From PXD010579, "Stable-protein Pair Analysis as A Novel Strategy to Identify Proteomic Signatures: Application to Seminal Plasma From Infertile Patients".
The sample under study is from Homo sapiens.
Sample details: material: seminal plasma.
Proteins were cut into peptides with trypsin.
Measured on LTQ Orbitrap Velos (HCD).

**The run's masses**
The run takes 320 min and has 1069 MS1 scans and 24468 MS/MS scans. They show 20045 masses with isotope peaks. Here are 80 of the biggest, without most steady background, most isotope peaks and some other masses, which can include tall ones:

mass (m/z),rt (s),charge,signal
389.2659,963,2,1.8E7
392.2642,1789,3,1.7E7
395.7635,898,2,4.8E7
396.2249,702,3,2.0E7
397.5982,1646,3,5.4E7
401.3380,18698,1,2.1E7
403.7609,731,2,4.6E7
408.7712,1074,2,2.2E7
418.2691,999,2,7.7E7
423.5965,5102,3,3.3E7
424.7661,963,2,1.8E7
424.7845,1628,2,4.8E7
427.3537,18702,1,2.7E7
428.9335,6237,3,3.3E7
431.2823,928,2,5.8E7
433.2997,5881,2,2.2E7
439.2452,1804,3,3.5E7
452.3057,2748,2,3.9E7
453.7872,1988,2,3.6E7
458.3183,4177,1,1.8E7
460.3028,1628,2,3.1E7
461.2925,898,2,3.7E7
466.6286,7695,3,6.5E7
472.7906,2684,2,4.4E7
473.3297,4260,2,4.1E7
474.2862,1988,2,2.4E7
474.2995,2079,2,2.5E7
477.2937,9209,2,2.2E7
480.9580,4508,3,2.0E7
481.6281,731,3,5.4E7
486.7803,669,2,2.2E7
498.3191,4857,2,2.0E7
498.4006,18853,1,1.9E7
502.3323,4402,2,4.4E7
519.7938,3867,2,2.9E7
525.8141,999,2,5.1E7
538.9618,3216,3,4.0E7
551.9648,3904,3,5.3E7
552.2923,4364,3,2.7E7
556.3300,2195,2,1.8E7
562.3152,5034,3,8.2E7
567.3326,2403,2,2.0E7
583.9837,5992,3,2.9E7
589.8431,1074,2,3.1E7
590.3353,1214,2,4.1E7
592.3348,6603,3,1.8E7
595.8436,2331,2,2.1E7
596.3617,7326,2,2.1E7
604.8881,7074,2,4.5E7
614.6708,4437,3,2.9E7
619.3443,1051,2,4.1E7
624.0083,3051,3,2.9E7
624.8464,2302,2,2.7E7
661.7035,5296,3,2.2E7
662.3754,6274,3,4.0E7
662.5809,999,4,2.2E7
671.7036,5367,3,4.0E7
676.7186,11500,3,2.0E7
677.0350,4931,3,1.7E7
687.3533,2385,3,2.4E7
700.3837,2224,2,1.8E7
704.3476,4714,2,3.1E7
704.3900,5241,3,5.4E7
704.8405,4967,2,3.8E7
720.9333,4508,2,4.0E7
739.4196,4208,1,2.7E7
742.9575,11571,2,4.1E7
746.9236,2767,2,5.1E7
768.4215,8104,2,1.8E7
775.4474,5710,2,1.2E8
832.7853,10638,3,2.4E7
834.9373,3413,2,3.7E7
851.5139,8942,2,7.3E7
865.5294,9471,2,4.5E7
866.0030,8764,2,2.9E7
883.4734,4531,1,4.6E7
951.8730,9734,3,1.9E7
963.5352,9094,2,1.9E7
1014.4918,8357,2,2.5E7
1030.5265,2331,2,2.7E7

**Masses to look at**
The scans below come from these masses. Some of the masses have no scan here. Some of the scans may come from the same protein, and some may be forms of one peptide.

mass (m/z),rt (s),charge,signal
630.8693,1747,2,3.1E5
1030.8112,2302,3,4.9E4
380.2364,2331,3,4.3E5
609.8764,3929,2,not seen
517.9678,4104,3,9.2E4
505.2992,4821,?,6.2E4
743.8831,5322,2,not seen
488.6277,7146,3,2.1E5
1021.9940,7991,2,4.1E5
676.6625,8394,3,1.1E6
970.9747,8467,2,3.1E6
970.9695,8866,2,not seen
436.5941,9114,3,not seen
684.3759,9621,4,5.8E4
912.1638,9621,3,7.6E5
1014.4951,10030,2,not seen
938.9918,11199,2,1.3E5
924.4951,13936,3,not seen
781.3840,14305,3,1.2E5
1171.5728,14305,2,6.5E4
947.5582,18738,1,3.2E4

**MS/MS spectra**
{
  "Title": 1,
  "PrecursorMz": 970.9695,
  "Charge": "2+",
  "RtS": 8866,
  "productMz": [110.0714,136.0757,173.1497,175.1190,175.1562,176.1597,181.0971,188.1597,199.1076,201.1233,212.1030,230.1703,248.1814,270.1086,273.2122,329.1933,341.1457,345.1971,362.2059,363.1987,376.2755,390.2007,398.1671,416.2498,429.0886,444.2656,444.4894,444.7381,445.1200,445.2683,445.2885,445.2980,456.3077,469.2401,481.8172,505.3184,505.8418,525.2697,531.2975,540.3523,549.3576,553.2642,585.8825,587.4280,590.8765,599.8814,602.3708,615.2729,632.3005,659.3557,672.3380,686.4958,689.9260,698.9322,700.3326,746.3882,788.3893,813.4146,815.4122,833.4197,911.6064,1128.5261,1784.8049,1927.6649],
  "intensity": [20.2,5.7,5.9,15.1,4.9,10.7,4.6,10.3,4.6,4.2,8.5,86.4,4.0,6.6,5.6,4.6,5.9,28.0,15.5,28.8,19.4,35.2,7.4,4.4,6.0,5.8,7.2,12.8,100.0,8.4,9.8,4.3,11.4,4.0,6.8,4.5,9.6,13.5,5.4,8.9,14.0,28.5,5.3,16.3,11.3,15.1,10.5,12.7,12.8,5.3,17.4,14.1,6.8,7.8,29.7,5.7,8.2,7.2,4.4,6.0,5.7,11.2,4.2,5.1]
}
Match: [TMT6plex]-C[Carbamidomethyl]YFIPNEGVPGDSTR
ID confidence: 99%
Peak identities: 175.1190 (y1) | 363.1987 (y3) | 632.3005 (y6) | 788.3893 (y8) | 1128.5261 (y11) | 390.2007 (b1) | 553.2642 (b2) | 700.3326 (b3) | 813.4146 (b4) | 615.2729 (y6-NH3) | 362.2059 (a1) | 525.2697 (a2) | 672.3380 (a3) | 270.1086 (PGD internal) | 341.1457 (PNE internal) | 398.1671 (PNEG internal) | 136.0757 (Y immonium) | 230.1703 (intact tag)

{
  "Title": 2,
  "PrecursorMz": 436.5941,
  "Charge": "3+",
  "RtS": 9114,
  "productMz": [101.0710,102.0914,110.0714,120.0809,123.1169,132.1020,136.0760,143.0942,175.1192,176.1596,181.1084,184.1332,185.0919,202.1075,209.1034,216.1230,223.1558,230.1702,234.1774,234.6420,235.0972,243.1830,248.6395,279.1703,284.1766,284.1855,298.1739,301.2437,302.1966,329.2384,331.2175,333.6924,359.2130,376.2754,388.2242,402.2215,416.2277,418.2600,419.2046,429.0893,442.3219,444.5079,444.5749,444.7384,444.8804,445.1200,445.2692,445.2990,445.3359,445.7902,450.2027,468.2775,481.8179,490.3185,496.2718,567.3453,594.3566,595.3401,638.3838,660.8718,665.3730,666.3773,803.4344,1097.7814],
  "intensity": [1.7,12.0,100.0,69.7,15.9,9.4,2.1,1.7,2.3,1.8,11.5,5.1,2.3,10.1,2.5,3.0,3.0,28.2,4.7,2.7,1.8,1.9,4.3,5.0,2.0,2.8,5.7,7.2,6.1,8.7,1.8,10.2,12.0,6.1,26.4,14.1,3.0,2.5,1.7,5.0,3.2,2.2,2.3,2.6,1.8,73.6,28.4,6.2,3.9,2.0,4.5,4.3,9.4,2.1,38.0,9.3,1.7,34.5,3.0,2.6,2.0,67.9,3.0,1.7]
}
Match: [TMT6plex]-EHVAHLLFL
ID confidence: 99%
Peak identities: 132.1020 (y1) | 279.1703 (y2) | 359.2130 (b1) | 496.2718 (b2) | 248.6395 (b2++) | 595.3401 (b3) | 298.1739 (b3++) | 666.3773 (b4) | 333.6924 (b4++) | 803.4344 (b5) | 402.2215 (b5++) | 331.2175 (a1) | 468.2775 (a2) | 567.3453 (a3) | 638.3838 (a4) | 181.1084 (AH-CO internal) | 209.1034 (AH internal) | 110.0714 (H immonium) | 120.0809 (F immonium) | 230.1702 (intact tag)

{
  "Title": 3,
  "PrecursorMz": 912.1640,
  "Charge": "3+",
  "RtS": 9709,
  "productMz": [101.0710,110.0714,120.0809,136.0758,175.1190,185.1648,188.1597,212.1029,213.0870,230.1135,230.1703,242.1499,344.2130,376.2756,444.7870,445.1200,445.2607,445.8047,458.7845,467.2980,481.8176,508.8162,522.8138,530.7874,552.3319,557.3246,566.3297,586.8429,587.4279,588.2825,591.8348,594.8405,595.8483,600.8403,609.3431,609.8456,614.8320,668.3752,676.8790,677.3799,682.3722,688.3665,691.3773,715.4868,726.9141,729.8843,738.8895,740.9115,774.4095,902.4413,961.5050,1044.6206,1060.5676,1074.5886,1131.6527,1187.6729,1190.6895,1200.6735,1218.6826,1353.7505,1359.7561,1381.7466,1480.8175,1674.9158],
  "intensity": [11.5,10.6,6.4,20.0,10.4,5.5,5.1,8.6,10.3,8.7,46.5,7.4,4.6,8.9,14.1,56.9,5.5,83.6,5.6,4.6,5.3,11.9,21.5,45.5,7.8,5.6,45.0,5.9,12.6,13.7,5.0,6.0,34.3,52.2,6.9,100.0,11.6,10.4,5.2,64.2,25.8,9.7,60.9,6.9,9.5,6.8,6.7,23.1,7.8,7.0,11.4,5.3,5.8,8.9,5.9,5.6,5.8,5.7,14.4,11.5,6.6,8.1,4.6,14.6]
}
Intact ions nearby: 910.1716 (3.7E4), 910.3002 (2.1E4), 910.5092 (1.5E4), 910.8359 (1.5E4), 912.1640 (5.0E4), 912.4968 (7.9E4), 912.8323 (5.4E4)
Match: [TMT6plex]-NEDK[TMT6plex]DPAFTALLTTQTQVQR
ID confidence: 99%
Peak identities: 175.1190 (y1) | 961.5050 (y8) | 1074.5886 (y9) | 1187.6729 (y10) | 1359.7561 (y12) | 1674.9158 (y15) | 344.2130 (b1) | 588.2825 (b3) | 1060.5676 (b5) | 530.7874 (b5++) | 614.8320 (b7++) | 688.3665 (b8++) | 738.8895 (b9++) | 774.4095 (b10++) | 729.8843 (b9-H2O++) | 445.2607 (a2) | 101.0710 (Q immonium) | 120.0809 (F immonium) | 230.1703 (intact tag)

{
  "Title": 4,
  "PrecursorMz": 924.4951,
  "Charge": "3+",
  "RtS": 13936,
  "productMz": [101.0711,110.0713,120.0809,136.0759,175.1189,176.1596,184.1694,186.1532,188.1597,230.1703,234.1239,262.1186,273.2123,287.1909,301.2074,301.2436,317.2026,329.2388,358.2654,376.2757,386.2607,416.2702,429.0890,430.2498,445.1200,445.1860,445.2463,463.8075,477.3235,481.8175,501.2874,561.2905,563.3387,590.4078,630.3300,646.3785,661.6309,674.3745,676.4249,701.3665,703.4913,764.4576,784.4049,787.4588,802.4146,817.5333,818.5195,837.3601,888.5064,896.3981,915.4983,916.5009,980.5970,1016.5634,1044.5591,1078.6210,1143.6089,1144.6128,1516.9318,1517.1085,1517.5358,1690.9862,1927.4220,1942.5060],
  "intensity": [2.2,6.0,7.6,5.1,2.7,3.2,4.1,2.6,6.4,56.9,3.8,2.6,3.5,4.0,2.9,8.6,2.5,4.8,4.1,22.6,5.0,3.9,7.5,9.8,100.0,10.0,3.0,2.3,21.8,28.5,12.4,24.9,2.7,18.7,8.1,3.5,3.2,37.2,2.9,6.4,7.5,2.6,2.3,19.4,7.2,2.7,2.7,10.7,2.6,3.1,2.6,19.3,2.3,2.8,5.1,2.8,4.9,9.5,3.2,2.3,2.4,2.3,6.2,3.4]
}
Match: [TMT6plex]-AEMIIEQNTDGVNFYNILTK[TMT6plex]
ID confidence: 99%
Peak identities: 376.2757 (y1) | 477.3235 (y2) | 590.4078 (y3) | 703.4913 (y4) | 817.5333 (y5) | 980.5970 (y6) | 301.2074 (b1) | 430.2498 (b2) | 561.2905 (b3) | 674.3745 (b4) | 787.4588 (b5) | 916.5009 (b6) | 1044.5591 (b7) | 358.2654 (y1-H2O) | 287.1909 (y3-NH3++) | 273.2123 (a1) | 646.3785 (a4) | 888.5064 (a6) | 1016.5634 (a7) | 101.0711 (Q immonium) | 120.0809 (F immonium) | 136.0759 (Y immonium) | 230.1703 (intact tag)

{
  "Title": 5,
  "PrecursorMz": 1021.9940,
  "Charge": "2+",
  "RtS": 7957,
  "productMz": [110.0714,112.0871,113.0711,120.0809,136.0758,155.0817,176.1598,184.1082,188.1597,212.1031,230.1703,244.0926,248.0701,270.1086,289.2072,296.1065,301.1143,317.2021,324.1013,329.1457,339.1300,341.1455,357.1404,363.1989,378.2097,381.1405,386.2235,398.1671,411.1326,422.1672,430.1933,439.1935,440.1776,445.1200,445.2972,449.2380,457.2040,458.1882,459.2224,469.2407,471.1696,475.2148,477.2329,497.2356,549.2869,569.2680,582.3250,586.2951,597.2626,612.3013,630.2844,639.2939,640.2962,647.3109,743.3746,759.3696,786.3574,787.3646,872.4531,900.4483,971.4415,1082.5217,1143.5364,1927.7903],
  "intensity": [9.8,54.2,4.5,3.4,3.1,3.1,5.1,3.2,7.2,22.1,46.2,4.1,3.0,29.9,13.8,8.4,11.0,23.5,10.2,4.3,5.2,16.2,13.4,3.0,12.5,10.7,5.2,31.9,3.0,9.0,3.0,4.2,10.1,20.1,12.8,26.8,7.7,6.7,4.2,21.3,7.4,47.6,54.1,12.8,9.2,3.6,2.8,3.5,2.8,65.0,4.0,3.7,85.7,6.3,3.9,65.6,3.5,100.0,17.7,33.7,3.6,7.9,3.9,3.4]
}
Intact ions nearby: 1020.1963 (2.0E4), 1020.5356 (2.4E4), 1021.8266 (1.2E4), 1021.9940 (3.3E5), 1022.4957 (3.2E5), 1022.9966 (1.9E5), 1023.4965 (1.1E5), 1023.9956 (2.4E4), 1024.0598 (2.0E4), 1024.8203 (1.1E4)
Match: unknown

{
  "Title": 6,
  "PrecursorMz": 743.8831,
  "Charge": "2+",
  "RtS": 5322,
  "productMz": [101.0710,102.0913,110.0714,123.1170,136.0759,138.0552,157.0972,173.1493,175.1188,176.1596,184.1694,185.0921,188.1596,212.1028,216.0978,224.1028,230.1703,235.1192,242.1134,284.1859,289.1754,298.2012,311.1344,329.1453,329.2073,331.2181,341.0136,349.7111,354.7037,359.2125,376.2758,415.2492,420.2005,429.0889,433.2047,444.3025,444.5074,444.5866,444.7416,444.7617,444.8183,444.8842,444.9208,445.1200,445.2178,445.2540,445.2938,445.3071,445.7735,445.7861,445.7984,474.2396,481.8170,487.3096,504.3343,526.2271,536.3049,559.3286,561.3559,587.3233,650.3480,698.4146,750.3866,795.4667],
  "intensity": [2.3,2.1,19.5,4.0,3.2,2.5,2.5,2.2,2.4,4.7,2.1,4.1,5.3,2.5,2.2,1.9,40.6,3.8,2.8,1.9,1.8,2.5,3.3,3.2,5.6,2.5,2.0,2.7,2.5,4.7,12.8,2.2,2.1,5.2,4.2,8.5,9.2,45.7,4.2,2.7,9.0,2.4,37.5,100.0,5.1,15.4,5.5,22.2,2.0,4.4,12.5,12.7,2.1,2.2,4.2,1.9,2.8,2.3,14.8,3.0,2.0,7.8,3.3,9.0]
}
Match: [TMT6plex]-EDLYSNC[Carbamidomethyl]K[TMT6plex]
ID confidence: 90%
Peak identities: 376.2758 (y1) | 536.3049 (y2) | 650.3480 (y3) | 359.2125 (b1) | 474.2396 (b2) | 587.3233 (b3) | 750.3866 (b4) | 331.2181 (a1) | 559.3286 (a3) | 136.0759 (Y immonium) | 230.1703 (intact tag)

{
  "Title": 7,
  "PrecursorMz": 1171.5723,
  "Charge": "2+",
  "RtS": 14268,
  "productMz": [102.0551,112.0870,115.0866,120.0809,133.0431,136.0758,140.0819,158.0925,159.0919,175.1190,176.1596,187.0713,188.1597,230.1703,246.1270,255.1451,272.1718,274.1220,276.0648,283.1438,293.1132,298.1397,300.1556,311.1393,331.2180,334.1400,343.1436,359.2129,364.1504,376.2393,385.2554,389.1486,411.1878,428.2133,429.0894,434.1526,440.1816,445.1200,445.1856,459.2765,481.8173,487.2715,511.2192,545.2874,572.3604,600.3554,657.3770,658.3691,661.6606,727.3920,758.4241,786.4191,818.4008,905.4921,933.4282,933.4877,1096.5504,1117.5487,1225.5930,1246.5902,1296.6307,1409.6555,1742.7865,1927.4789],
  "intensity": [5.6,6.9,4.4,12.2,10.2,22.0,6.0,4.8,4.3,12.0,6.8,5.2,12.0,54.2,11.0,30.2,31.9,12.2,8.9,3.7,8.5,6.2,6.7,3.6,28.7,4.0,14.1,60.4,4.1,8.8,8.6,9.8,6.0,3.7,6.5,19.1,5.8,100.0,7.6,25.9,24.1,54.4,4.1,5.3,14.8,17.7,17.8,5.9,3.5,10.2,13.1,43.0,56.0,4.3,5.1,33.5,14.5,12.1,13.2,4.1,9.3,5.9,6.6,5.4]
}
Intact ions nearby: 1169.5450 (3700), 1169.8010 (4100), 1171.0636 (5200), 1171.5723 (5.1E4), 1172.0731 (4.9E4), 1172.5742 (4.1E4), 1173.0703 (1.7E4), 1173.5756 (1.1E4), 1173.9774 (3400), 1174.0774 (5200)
Match: [TMT6plex]-EQLGEFYEALDC[Carbamidomethyl]LC[Carbamidomethyl]IPR
ID confidence: 99%
Peak identities: 175.1190 (y1) | 272.1718 (y2) | 385.2554 (y3) | 545.2874 (y4) | 658.3691 (y5) | 818.4008 (y6) | 933.4282 (y7) | 1117.5487 (y9) | 1246.5902 (y10) | 1409.6555 (y11) | 1742.7865 (y14) | 359.2129 (b1) | 487.2715 (b2) | 600.3554 (b3) | 657.3770 (b4) | 786.4191 (b5) | 933.4877 (b6) | 1096.5504 (b7) | 1225.5930 (b8) | 1296.6307 (b9) | 158.0925 (y1-NH3) | 255.1451 (y2-NH3) | 331.2180 (a1) | 459.2765 (a2) | 572.3604 (a3) | 758.4241 (a5) | 905.4921 (a6) | 187.0713 (GE internal) | 246.1270 (C[Carbamidomethyl]L-CO internal) | 274.1220 (C[Carbamidomethyl]L internal) | 276.0648 (DC[Carbamidomethyl] internal) | 283.1438 (FY-CO internal) | 293.1132 (YE internal) | 300.1556 (LGE internal) | 311.1393 (FY internal) | 334.1400 (GEF internal) | 364.1504 (YEA internal) | 389.1486 (LDC[Carbamidomethyl] internal) | 428.2133 (QLGE internal) | 434.1526 (C[Carbamidomethyl]LC[Carbamidomethyl] internal) | 440.1816 (EFY internal) | 511.2192 (FYEA internal) | 102.0551 (E immonium) | 112.0870 (R-NH3 immonium) | 120.0809 (F immonium) | 133.0431 (C(cam) immonium) | 136.0758 (Y immonium) | 230.1703 (intact tag)

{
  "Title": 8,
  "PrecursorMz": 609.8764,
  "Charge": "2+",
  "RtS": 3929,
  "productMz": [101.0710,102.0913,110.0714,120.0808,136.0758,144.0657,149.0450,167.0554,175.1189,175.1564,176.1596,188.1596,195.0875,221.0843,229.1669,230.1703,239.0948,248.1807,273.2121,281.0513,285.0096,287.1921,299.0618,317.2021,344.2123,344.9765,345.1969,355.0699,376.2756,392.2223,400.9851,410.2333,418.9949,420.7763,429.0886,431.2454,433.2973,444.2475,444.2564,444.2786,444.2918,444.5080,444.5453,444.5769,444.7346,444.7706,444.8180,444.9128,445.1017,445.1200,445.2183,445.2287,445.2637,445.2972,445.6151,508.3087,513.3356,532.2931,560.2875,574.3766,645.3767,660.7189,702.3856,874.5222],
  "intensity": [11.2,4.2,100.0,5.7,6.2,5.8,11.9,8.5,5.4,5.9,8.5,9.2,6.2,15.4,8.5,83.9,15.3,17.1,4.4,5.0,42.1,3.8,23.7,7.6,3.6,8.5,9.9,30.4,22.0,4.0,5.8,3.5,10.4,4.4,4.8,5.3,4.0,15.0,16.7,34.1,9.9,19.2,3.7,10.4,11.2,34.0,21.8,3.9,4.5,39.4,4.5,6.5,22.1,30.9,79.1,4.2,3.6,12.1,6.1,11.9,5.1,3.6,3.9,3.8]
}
Match: unassigned

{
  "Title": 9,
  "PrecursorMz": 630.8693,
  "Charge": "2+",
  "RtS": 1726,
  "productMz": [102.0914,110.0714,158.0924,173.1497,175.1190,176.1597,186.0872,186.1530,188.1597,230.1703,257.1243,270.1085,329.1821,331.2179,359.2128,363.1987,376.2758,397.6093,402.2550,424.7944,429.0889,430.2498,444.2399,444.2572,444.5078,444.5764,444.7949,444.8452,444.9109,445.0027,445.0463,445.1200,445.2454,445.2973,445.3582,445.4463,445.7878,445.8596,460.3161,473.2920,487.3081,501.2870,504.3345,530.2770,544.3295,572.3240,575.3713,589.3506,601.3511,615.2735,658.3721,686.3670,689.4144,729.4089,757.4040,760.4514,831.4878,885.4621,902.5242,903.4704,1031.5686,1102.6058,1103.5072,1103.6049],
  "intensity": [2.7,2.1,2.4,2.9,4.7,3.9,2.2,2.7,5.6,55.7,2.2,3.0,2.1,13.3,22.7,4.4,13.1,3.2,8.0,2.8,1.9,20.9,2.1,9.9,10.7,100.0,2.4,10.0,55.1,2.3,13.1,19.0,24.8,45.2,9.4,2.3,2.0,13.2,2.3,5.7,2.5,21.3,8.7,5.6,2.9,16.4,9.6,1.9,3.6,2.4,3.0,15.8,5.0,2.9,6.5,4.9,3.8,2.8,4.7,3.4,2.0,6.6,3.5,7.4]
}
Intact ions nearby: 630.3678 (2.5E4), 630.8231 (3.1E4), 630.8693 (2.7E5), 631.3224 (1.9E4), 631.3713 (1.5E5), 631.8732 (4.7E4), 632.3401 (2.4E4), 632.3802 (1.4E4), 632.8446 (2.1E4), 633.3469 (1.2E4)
Match: [TMT6plex]-EAAANAQK[TMT6plex]
ID confidence: 99%
Peak identities: 376.2758 (y1) | 504.3345 (y2) | 575.3713 (y3) | 689.4144 (y4) | 760.4514 (y5) | 831.4878 (y6) | 902.5242 (y7) | 359.2128 (b1) | 430.2498 (b2) | 501.2870 (b3) | 572.3240 (b4) | 686.3670 (b5) | 757.4040 (b6) | 885.4621 (b7) | 487.3081 (y2-NH3) | 331.2179 (a1) | 402.2550 (a2) | 473.2920 (a3) | 544.3295 (a4) | 658.3721 (a5) | 729.4089 (a6) | 257.1243 (AAN internal) | 230.1703 (intact tag)

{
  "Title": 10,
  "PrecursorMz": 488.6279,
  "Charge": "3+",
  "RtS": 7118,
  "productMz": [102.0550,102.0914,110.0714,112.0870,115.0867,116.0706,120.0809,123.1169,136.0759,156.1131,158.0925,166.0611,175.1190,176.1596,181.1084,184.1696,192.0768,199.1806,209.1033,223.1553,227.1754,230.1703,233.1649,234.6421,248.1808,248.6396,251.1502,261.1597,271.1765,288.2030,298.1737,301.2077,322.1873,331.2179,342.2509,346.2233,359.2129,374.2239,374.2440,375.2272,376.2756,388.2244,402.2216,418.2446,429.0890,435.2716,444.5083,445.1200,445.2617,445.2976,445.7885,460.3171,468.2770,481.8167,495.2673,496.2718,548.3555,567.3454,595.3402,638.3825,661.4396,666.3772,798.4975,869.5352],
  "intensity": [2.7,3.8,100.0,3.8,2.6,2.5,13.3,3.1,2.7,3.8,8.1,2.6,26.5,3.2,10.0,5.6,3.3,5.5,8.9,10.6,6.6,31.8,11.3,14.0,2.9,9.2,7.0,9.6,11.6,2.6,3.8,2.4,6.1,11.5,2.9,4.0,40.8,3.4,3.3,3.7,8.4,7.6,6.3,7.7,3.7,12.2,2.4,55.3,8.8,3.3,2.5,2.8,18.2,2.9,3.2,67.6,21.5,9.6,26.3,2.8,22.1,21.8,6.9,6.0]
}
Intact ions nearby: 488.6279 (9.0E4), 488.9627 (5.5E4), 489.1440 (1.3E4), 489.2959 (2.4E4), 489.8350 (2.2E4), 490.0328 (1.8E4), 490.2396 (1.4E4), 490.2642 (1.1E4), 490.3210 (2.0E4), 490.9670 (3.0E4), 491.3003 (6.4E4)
Against scan 2, the neutral mass is about 156.10 Da heavier. Recurring here: scan 2's b1, b2, b2++, b3, b3++, b4 and b5++. Moved by the same mass: scan 2's y1 to 288.2030 (y2 here), y2 to 435.2716 (y3 here).
Match: [TMT6plex]-EHVAHLLFLR
ID confidence: 99%
Peak identities: 175.1190 (y1) | 288.2030 (y2) | 435.2716 (y3) | 548.3555 (y4) | 661.4396 (y5) | 798.4975 (y6) | 869.5352 (y7) | 359.2129 (b1) | 496.2718 (b2) | 248.6396 (b2++) | 595.3402 (b3) | 298.1737 (b3++) | 666.3772 (b4) | 402.2216 (b5++) | 158.0925 (y1-NH3) | 271.1765 (y2-NH3) | 418.2446 (y3-NH3) | 468.2770 (a2) | 567.3454 (a3) | 638.3825 (a4) | 181.1084 (AH-CO internal) | 199.1806 (LL-CO internal) | 209.1033 (AH internal) | 223.1553 (HL-CO internal) | 227.1754 (LL internal) | 233.1649 (LF-CO internal) | 251.1502 (HL internal) | 261.1597 (LF internal) | 322.1873 (AHL internal) | 374.2440 (LLF internal) | 102.0550 (E immonium) | 110.0714 (H immonium) | 112.0870 (R-NH3 immonium) | 120.0809 (F immonium) | 230.1703 (intact tag)

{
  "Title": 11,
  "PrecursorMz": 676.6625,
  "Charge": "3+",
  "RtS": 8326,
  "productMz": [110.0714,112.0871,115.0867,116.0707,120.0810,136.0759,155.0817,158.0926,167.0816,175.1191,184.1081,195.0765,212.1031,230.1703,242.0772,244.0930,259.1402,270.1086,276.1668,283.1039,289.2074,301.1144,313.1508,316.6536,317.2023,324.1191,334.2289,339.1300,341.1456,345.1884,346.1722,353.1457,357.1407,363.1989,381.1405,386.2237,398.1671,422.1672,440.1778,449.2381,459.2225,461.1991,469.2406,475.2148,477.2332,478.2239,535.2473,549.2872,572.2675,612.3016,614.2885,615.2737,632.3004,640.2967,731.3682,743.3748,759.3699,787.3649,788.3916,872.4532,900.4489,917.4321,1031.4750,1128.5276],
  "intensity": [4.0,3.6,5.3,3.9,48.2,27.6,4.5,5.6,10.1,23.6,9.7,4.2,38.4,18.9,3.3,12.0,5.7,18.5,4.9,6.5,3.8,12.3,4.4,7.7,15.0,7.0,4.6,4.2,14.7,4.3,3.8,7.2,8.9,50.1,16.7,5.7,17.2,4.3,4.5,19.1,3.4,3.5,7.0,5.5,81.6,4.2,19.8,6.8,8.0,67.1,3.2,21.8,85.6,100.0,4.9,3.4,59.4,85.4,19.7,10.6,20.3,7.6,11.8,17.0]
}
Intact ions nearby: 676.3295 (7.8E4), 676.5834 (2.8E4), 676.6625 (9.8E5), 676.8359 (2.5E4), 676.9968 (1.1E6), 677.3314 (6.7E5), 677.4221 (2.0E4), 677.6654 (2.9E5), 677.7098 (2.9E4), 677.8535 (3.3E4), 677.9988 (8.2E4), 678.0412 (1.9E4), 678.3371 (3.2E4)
Compared with scan 1, this peptide measures about 87.04 Da heavier. Shared peaks include that scan's y1, y3, y6, y8 and y11. Moved by the same mass: that scan's b1 to 477.2332 (b2 here), b2 to 640.2967 (b3 here), b3 to 787.3649 (b4 here), b4 to 900.4489 (b5 here).
Match: [TMT6plex]-SC[Carbamidomethyl]YFIPNEGVPGDSTR
ID confidence: 99%
Peak identities: 175.1191 (y1) | 276.1668 (y2) | 363.1989 (y3) | 478.2239 (y4) | 535.2473 (y5) | 632.3004 (y6) | 316.6536 (y6++) | 731.3682 (y7) | 788.3916 (y8) | 917.4321 (y9) | 459.2225 (y9++) | 1031.4750 (y10) | 1128.5276 (y11) | 317.2023 (b1) | 477.2332 (b2) | 640.2967 (b3) | 787.3649 (b4) | 900.4489 (b5) | 158.0926 (y1-NH3) | 259.1402 (y2-NH3) | 345.1884 (y3-H2O) | 346.1722 (y3-NH3) | 461.1991 (y4-NH3) | 614.2885 (y6-H2O) | 615.2737 (y6-NH3) | 289.2074 (a1) | 449.2381 (a2) | 612.3016 (a3) | 759.3699 (a4) | 872.4532 (a5) | 155.0817 (PG internal) | 184.1081 (PN-CO internal) | 212.1031 (PN internal) | 244.0930 (NE internal) | 270.1086 (PGD internal) | 283.1039 (NEG-H2O internal) | 301.1144 (NEG internal) | 341.1456 (PNE internal) | 357.1407 (PGDS internal) | 398.1671 (PNEG internal) | 112.0871 (R-NH3 immonium) | 120.0810 (F immonium) | 136.0759 (Y immonium) | 230.1703 (intact tag)

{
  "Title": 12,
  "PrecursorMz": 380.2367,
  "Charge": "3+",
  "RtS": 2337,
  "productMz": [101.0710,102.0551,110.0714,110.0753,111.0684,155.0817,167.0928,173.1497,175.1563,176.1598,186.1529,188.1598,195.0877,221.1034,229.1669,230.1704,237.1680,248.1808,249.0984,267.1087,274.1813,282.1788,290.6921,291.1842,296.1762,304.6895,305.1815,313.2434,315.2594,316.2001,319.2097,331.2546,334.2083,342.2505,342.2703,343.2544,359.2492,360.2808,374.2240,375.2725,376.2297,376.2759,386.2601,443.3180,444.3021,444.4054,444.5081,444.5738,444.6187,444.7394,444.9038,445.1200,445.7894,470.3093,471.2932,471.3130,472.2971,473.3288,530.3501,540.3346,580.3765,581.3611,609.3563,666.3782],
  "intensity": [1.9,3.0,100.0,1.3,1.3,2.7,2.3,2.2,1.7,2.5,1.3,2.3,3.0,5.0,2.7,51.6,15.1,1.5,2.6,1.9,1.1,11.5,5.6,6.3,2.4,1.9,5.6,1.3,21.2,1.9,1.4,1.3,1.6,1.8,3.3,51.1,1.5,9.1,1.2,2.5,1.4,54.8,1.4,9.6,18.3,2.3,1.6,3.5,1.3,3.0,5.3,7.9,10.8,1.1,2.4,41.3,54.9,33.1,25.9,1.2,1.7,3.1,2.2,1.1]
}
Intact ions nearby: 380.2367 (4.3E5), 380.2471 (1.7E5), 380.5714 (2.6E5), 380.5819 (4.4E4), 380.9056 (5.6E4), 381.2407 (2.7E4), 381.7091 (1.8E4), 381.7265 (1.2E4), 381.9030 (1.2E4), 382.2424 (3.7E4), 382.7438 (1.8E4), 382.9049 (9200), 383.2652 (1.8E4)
Match: [TMT6plex]-QGPPGPK[TMT6plex]
ID confidence: 55%
Next best: [TMT6plex]-PGQPGPK[TMT6plex] (prob. 25%)
The evidence is split between these peptides.
Peak identities, taking the likeliest candidate: 376.2759 (y1) | 473.3288 (y2) | 237.1680 (y2++) | 530.3501 (y3) | 609.3563 (b4) | 666.3782 (b5) | 359.2492 (y1-NH3) | 581.3611 (a4) | 101.0710 (Q immonium) | 230.1704 (intact tag)

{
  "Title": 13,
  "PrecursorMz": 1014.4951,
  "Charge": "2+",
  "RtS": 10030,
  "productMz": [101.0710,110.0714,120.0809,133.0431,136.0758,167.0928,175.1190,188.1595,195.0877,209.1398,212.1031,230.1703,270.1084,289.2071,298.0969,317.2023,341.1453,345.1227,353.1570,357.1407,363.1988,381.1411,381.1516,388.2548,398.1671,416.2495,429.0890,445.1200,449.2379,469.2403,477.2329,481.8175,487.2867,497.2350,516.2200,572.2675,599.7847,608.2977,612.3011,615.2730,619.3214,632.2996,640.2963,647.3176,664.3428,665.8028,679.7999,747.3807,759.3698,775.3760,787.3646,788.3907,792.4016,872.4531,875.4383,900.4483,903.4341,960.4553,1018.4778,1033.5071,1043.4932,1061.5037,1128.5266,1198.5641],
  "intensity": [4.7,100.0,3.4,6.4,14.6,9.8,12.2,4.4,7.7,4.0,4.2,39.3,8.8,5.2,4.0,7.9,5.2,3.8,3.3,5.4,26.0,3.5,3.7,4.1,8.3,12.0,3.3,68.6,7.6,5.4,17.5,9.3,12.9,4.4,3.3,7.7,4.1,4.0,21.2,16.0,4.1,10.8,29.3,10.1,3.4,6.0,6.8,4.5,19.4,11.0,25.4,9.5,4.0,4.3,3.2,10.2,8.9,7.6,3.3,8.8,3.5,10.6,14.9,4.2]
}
The same neutral mass as scan 11, at another charge, but 28 min later. Shared peaks include scan 11's b3, b4, b5, y1, y3, y6, y8 and y11.
Match: [TMT6plex]-SC[Carbamidomethyl]YFIPNEGVPGDSTR
ID confidence: 90%
Peak identities: 175.1190 (y1) | 363.1988 (y3) | 632.2996 (y6) | 788.3907 (y8) | 1128.5266 (y11) | 317.2023 (b1) | 477.2329 (b2) | 640.2963 (b3) | 787.3646 (b4) | 900.4483 (b5) | 615.2730 (y6-NH3) | 289.2071 (a1) | 449.2379 (a2) | 612.3011 (a3) | 759.3698 (a4) | 872.4531 (a5) | 270.1084 (PGD internal) | 341.1453 (PNE internal) | 357.1407 (PGDS internal) | 398.1671 (PNEG internal) | 497.2350 (PNEGV internal) | 120.0809 (F immonium) | 133.0431 (C(cam) immonium) | 136.0758 (Y immonium) | 230.1703 (intact tag)

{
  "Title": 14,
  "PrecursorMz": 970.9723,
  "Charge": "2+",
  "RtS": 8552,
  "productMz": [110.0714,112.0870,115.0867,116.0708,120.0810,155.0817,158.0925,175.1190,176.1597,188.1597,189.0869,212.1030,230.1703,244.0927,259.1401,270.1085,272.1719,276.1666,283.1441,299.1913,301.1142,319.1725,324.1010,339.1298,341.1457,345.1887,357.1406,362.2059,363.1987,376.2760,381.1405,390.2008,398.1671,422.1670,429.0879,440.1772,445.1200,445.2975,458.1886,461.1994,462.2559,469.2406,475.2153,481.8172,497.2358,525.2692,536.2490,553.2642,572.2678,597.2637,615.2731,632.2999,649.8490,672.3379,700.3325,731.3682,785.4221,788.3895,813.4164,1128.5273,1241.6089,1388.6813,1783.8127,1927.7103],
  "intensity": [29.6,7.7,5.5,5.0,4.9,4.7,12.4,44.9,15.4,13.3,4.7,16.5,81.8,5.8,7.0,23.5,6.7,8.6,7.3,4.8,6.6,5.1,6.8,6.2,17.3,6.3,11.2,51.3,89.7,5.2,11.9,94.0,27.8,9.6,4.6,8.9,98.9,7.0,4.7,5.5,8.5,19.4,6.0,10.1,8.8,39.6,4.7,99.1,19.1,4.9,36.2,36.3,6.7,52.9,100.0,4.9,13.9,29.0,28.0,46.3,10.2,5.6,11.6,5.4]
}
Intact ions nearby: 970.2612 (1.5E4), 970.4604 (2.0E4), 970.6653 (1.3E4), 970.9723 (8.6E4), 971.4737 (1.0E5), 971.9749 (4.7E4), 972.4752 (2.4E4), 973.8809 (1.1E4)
Same precursor as scan 1, but 5 min earlier. The peaks in common include scan 1's b2, b3, b4, y1, y3, y6, y8 and y11.
Match: [TMT6plex]-C[Carbamidomethyl]YFIPNEGVPGDSTR
ID confidence: 99%
Peak identities: 175.1190 (y1) | 276.1666 (y2) | 363.1987 (y3) | 632.2999 (y6) | 731.3682 (y7) | 788.3895 (y8) | 1128.5273 (y11) | 1241.6089 (y12) | 1388.6813 (y13) | 390.2008 (b1) | 553.2642 (b2) | 700.3325 (b3) | 813.4164 (b4) | 158.0925 (y1-NH3) | 259.1401 (y2-NH3) | 345.1887 (y3-H2O) | 461.1994 (y4-NH3) | 615.2731 (y6-NH3) | 362.2059 (a1) | 525.2692 (a2) | 672.3379 (a3) | 785.4221 (a4) | 155.0817 (PG internal) | 189.0869 (ST internal) | 212.1030 (PN internal) | 244.0927 (NE internal) | 270.1085 (PGD internal) | 301.1142 (NEG internal) | 341.1457 (PNE internal) | 357.1406 (PGDS internal) | 398.1671 (PNEG internal) | 458.1886 (PGDST internal) | 497.2358 (PNEGV internal) | 112.0870 (R-NH3 immonium) | 120.0810 (F immonium) | 230.1703 (intact tag)

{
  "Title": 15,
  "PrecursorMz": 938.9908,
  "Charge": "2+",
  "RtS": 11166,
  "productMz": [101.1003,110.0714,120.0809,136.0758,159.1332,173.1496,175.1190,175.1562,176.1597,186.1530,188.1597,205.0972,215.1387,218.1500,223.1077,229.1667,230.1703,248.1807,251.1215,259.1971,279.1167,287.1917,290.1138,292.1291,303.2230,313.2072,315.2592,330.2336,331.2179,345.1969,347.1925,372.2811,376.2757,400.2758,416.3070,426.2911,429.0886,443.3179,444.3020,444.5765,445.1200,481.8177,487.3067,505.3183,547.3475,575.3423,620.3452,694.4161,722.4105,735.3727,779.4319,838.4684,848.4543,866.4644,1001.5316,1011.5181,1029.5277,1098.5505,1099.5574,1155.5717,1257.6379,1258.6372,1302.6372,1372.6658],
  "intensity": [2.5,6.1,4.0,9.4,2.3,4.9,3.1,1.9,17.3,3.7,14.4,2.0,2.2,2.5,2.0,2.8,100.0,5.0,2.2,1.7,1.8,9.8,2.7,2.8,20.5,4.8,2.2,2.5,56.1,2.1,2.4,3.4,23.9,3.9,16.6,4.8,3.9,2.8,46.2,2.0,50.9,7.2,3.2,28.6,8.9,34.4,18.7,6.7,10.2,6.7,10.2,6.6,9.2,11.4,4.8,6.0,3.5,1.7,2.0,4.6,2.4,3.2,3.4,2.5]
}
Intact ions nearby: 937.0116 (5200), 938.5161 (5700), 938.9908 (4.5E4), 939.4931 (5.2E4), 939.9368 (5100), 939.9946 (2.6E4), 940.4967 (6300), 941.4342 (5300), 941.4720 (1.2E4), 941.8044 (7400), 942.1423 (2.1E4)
Match: [TMT6plex]-TLMFGSYLDDEK[TMT6plex]
ID confidence: 99%
Peak identities: 376.2757 (y1) | 505.3183 (y2) | 620.3452 (y3) | 735.3727 (y4) | 848.4543 (y5) | 1011.5181 (y6) | 1098.5505 (y7) | 1155.5717 (y8) | 1302.6372 (y9) | 331.2179 (b1) | 444.3020 (b2) | 575.3423 (b3) | 722.4105 (b4) | 779.4319 (b5) | 866.4644 (b6) | 1029.5277 (b7) | 1257.6379 (b9) | 1372.6658 (b10) | 487.3067 (y2-H2O) | 426.2911 (b2-H2O) | 303.2230 (a1) | 416.3070 (a2) | 547.3475 (a3) | 694.4161 (a4) | 838.4684 (a6) | 1001.5316 (a7) | 205.0972 (FG internal) | 251.1215 (MF-CO internal) | 279.1167 (MF internal) | 292.1291 (FGS internal) | 120.0809 (F immonium) | 136.0758 (Y immonium) | 230.1703 (intact tag) | 1099.5574 (y7 M+1) | 1258.6372 (b9 M+1)

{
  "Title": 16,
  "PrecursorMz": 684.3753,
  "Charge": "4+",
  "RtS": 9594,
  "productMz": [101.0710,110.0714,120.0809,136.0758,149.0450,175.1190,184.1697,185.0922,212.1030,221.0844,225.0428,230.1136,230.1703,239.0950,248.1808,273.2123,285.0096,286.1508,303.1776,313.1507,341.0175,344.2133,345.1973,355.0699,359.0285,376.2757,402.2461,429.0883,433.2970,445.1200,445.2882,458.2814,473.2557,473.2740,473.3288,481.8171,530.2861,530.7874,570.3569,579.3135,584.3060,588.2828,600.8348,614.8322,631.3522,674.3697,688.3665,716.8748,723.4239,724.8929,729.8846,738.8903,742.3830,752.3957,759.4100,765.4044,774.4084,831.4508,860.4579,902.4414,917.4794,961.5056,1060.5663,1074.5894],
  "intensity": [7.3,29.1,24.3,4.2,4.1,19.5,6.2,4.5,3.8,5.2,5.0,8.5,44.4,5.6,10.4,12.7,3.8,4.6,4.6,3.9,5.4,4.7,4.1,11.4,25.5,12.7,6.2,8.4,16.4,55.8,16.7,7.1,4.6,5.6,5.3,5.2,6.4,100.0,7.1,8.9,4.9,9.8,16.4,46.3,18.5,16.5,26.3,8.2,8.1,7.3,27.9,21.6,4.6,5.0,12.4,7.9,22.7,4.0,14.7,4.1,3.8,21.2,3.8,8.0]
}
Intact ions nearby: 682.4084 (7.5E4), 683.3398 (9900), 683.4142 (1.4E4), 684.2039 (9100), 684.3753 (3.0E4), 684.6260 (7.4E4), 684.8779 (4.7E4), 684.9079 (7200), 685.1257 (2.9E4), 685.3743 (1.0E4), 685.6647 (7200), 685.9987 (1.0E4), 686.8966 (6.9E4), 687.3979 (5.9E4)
The same neutral mass as scan 3, at another charge, but 2 min earlier. The peaks in common include that scan's b5++, b7++, b8++, b9++, b10++, y1, y8 and y9.
Match: [TMT6plex]-NEDK[TMT6plex]DPAFTALLTTQTQVQR
ID confidence: 99%
Peak identities: 175.1190 (y1) | 303.1776 (y2) | 402.2461 (y3) | 631.3522 (y5) | 759.4100 (y6) | 860.4579 (y7) | 961.5056 (y8) | 1074.5894 (y9) | 344.2133 (b1) | 473.2557 (b2) | 588.2828 (b3) | 473.2740 (b4++) | 1060.5663 (b5) | 530.7874 (b5++) | 579.3135 (b6++) | 614.8322 (b7++) | 688.3665 (b8++) | 738.8903 (b9++) | 774.4084 (b10++) | 286.1508 (y2-NH3) | 742.3830 (y6-NH3) | 729.8846 (b9-H2O++) | 765.4044 (b10-H2O++) | 212.1030 (TQ-H2O internal) | 230.1136 (TQ internal) | 101.0710 (Q immonium) | 120.0809 (F immonium) | 230.1703 (intact tag)

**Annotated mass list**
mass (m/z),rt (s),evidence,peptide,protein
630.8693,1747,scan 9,[TMT6plex]-EAAANAQK[TMT6plex],CRISP3
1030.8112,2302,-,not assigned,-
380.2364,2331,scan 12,[TMT6plex]-QGPPGPK[TMT6plex] (uncertain),"COL18A1 (or a close relative), if the peptide is right"
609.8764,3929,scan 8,not assigned,-
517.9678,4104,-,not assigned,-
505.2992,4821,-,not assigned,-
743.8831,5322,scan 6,[TMT6plex]-EDLYSNC[Carbamidomethyl]K[TMT6plex],CRISP3
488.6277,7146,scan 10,[TMT6plex]-EHVAHLLFLR,ORM2
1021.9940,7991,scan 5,not assigned,-
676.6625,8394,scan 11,[TMT6plex]-SC[Carbamidomethyl]YFIPNEGVPGDSTR,MSMB
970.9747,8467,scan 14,[TMT6plex]-C[Carbamidomethyl]YFIPNEGVPGDSTR,MSMB
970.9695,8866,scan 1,[TMT6plex]-C[Carbamidomethyl]YFIPNEGVPGDSTR,MSMB
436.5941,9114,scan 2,[TMT6plex]-EHVAHLLFL,ORM2
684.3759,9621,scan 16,[TMT6plex]-NEDK[TMT6plex]DPAFTALLTTQTQVQR,CRISP3
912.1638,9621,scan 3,[TMT6plex]-NEDK[TMT6plex]DPAFTALLTTQTQVQR,CRISP3
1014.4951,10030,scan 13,[TMT6plex]-SC[Carbamidomethyl]YFIPNEGVPGDSTR,MSMB
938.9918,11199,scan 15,[TMT6plex]-TLMFGSYLDDEK[TMT6plex],ORM2
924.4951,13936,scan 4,[TMT6plex]-AEMIIEQNTDGVNFYNILTK[TMT6plex],SCPEP1
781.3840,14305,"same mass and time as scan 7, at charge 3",[TMT6plex]-EQLGEFYEALDC[Carbamidomethyl]LC[Carbamidomethyl]IPR,ORM2
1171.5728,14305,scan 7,[TMT6plex]-EQLGEFYEALDC[Carbamidomethyl]LC[Carbamidomethyl]IPR,ORM2
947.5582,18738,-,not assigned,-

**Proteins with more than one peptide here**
- Scans 1, 11, 13 and 14: 2 peptides of Beta-microseminoprotein (MSMB, P08118). These scans cover residues 21-36 of its 114 residues.
- Scans 2, 7, 10 and 15: 4 peptides of Alpha-1-acid glycoprotein 2 (ORM2, P19652). These scans cover residues 114-123, 127-138 and 154-170 of its 201 residues.
- Scans 3, 6, 9 and 16: 3 peptides of Cysteine-rich secretory protein 3 (CRISP3, P54108). These scans cover residues 21-40, 68-75 and 210-217 of its 245 residues.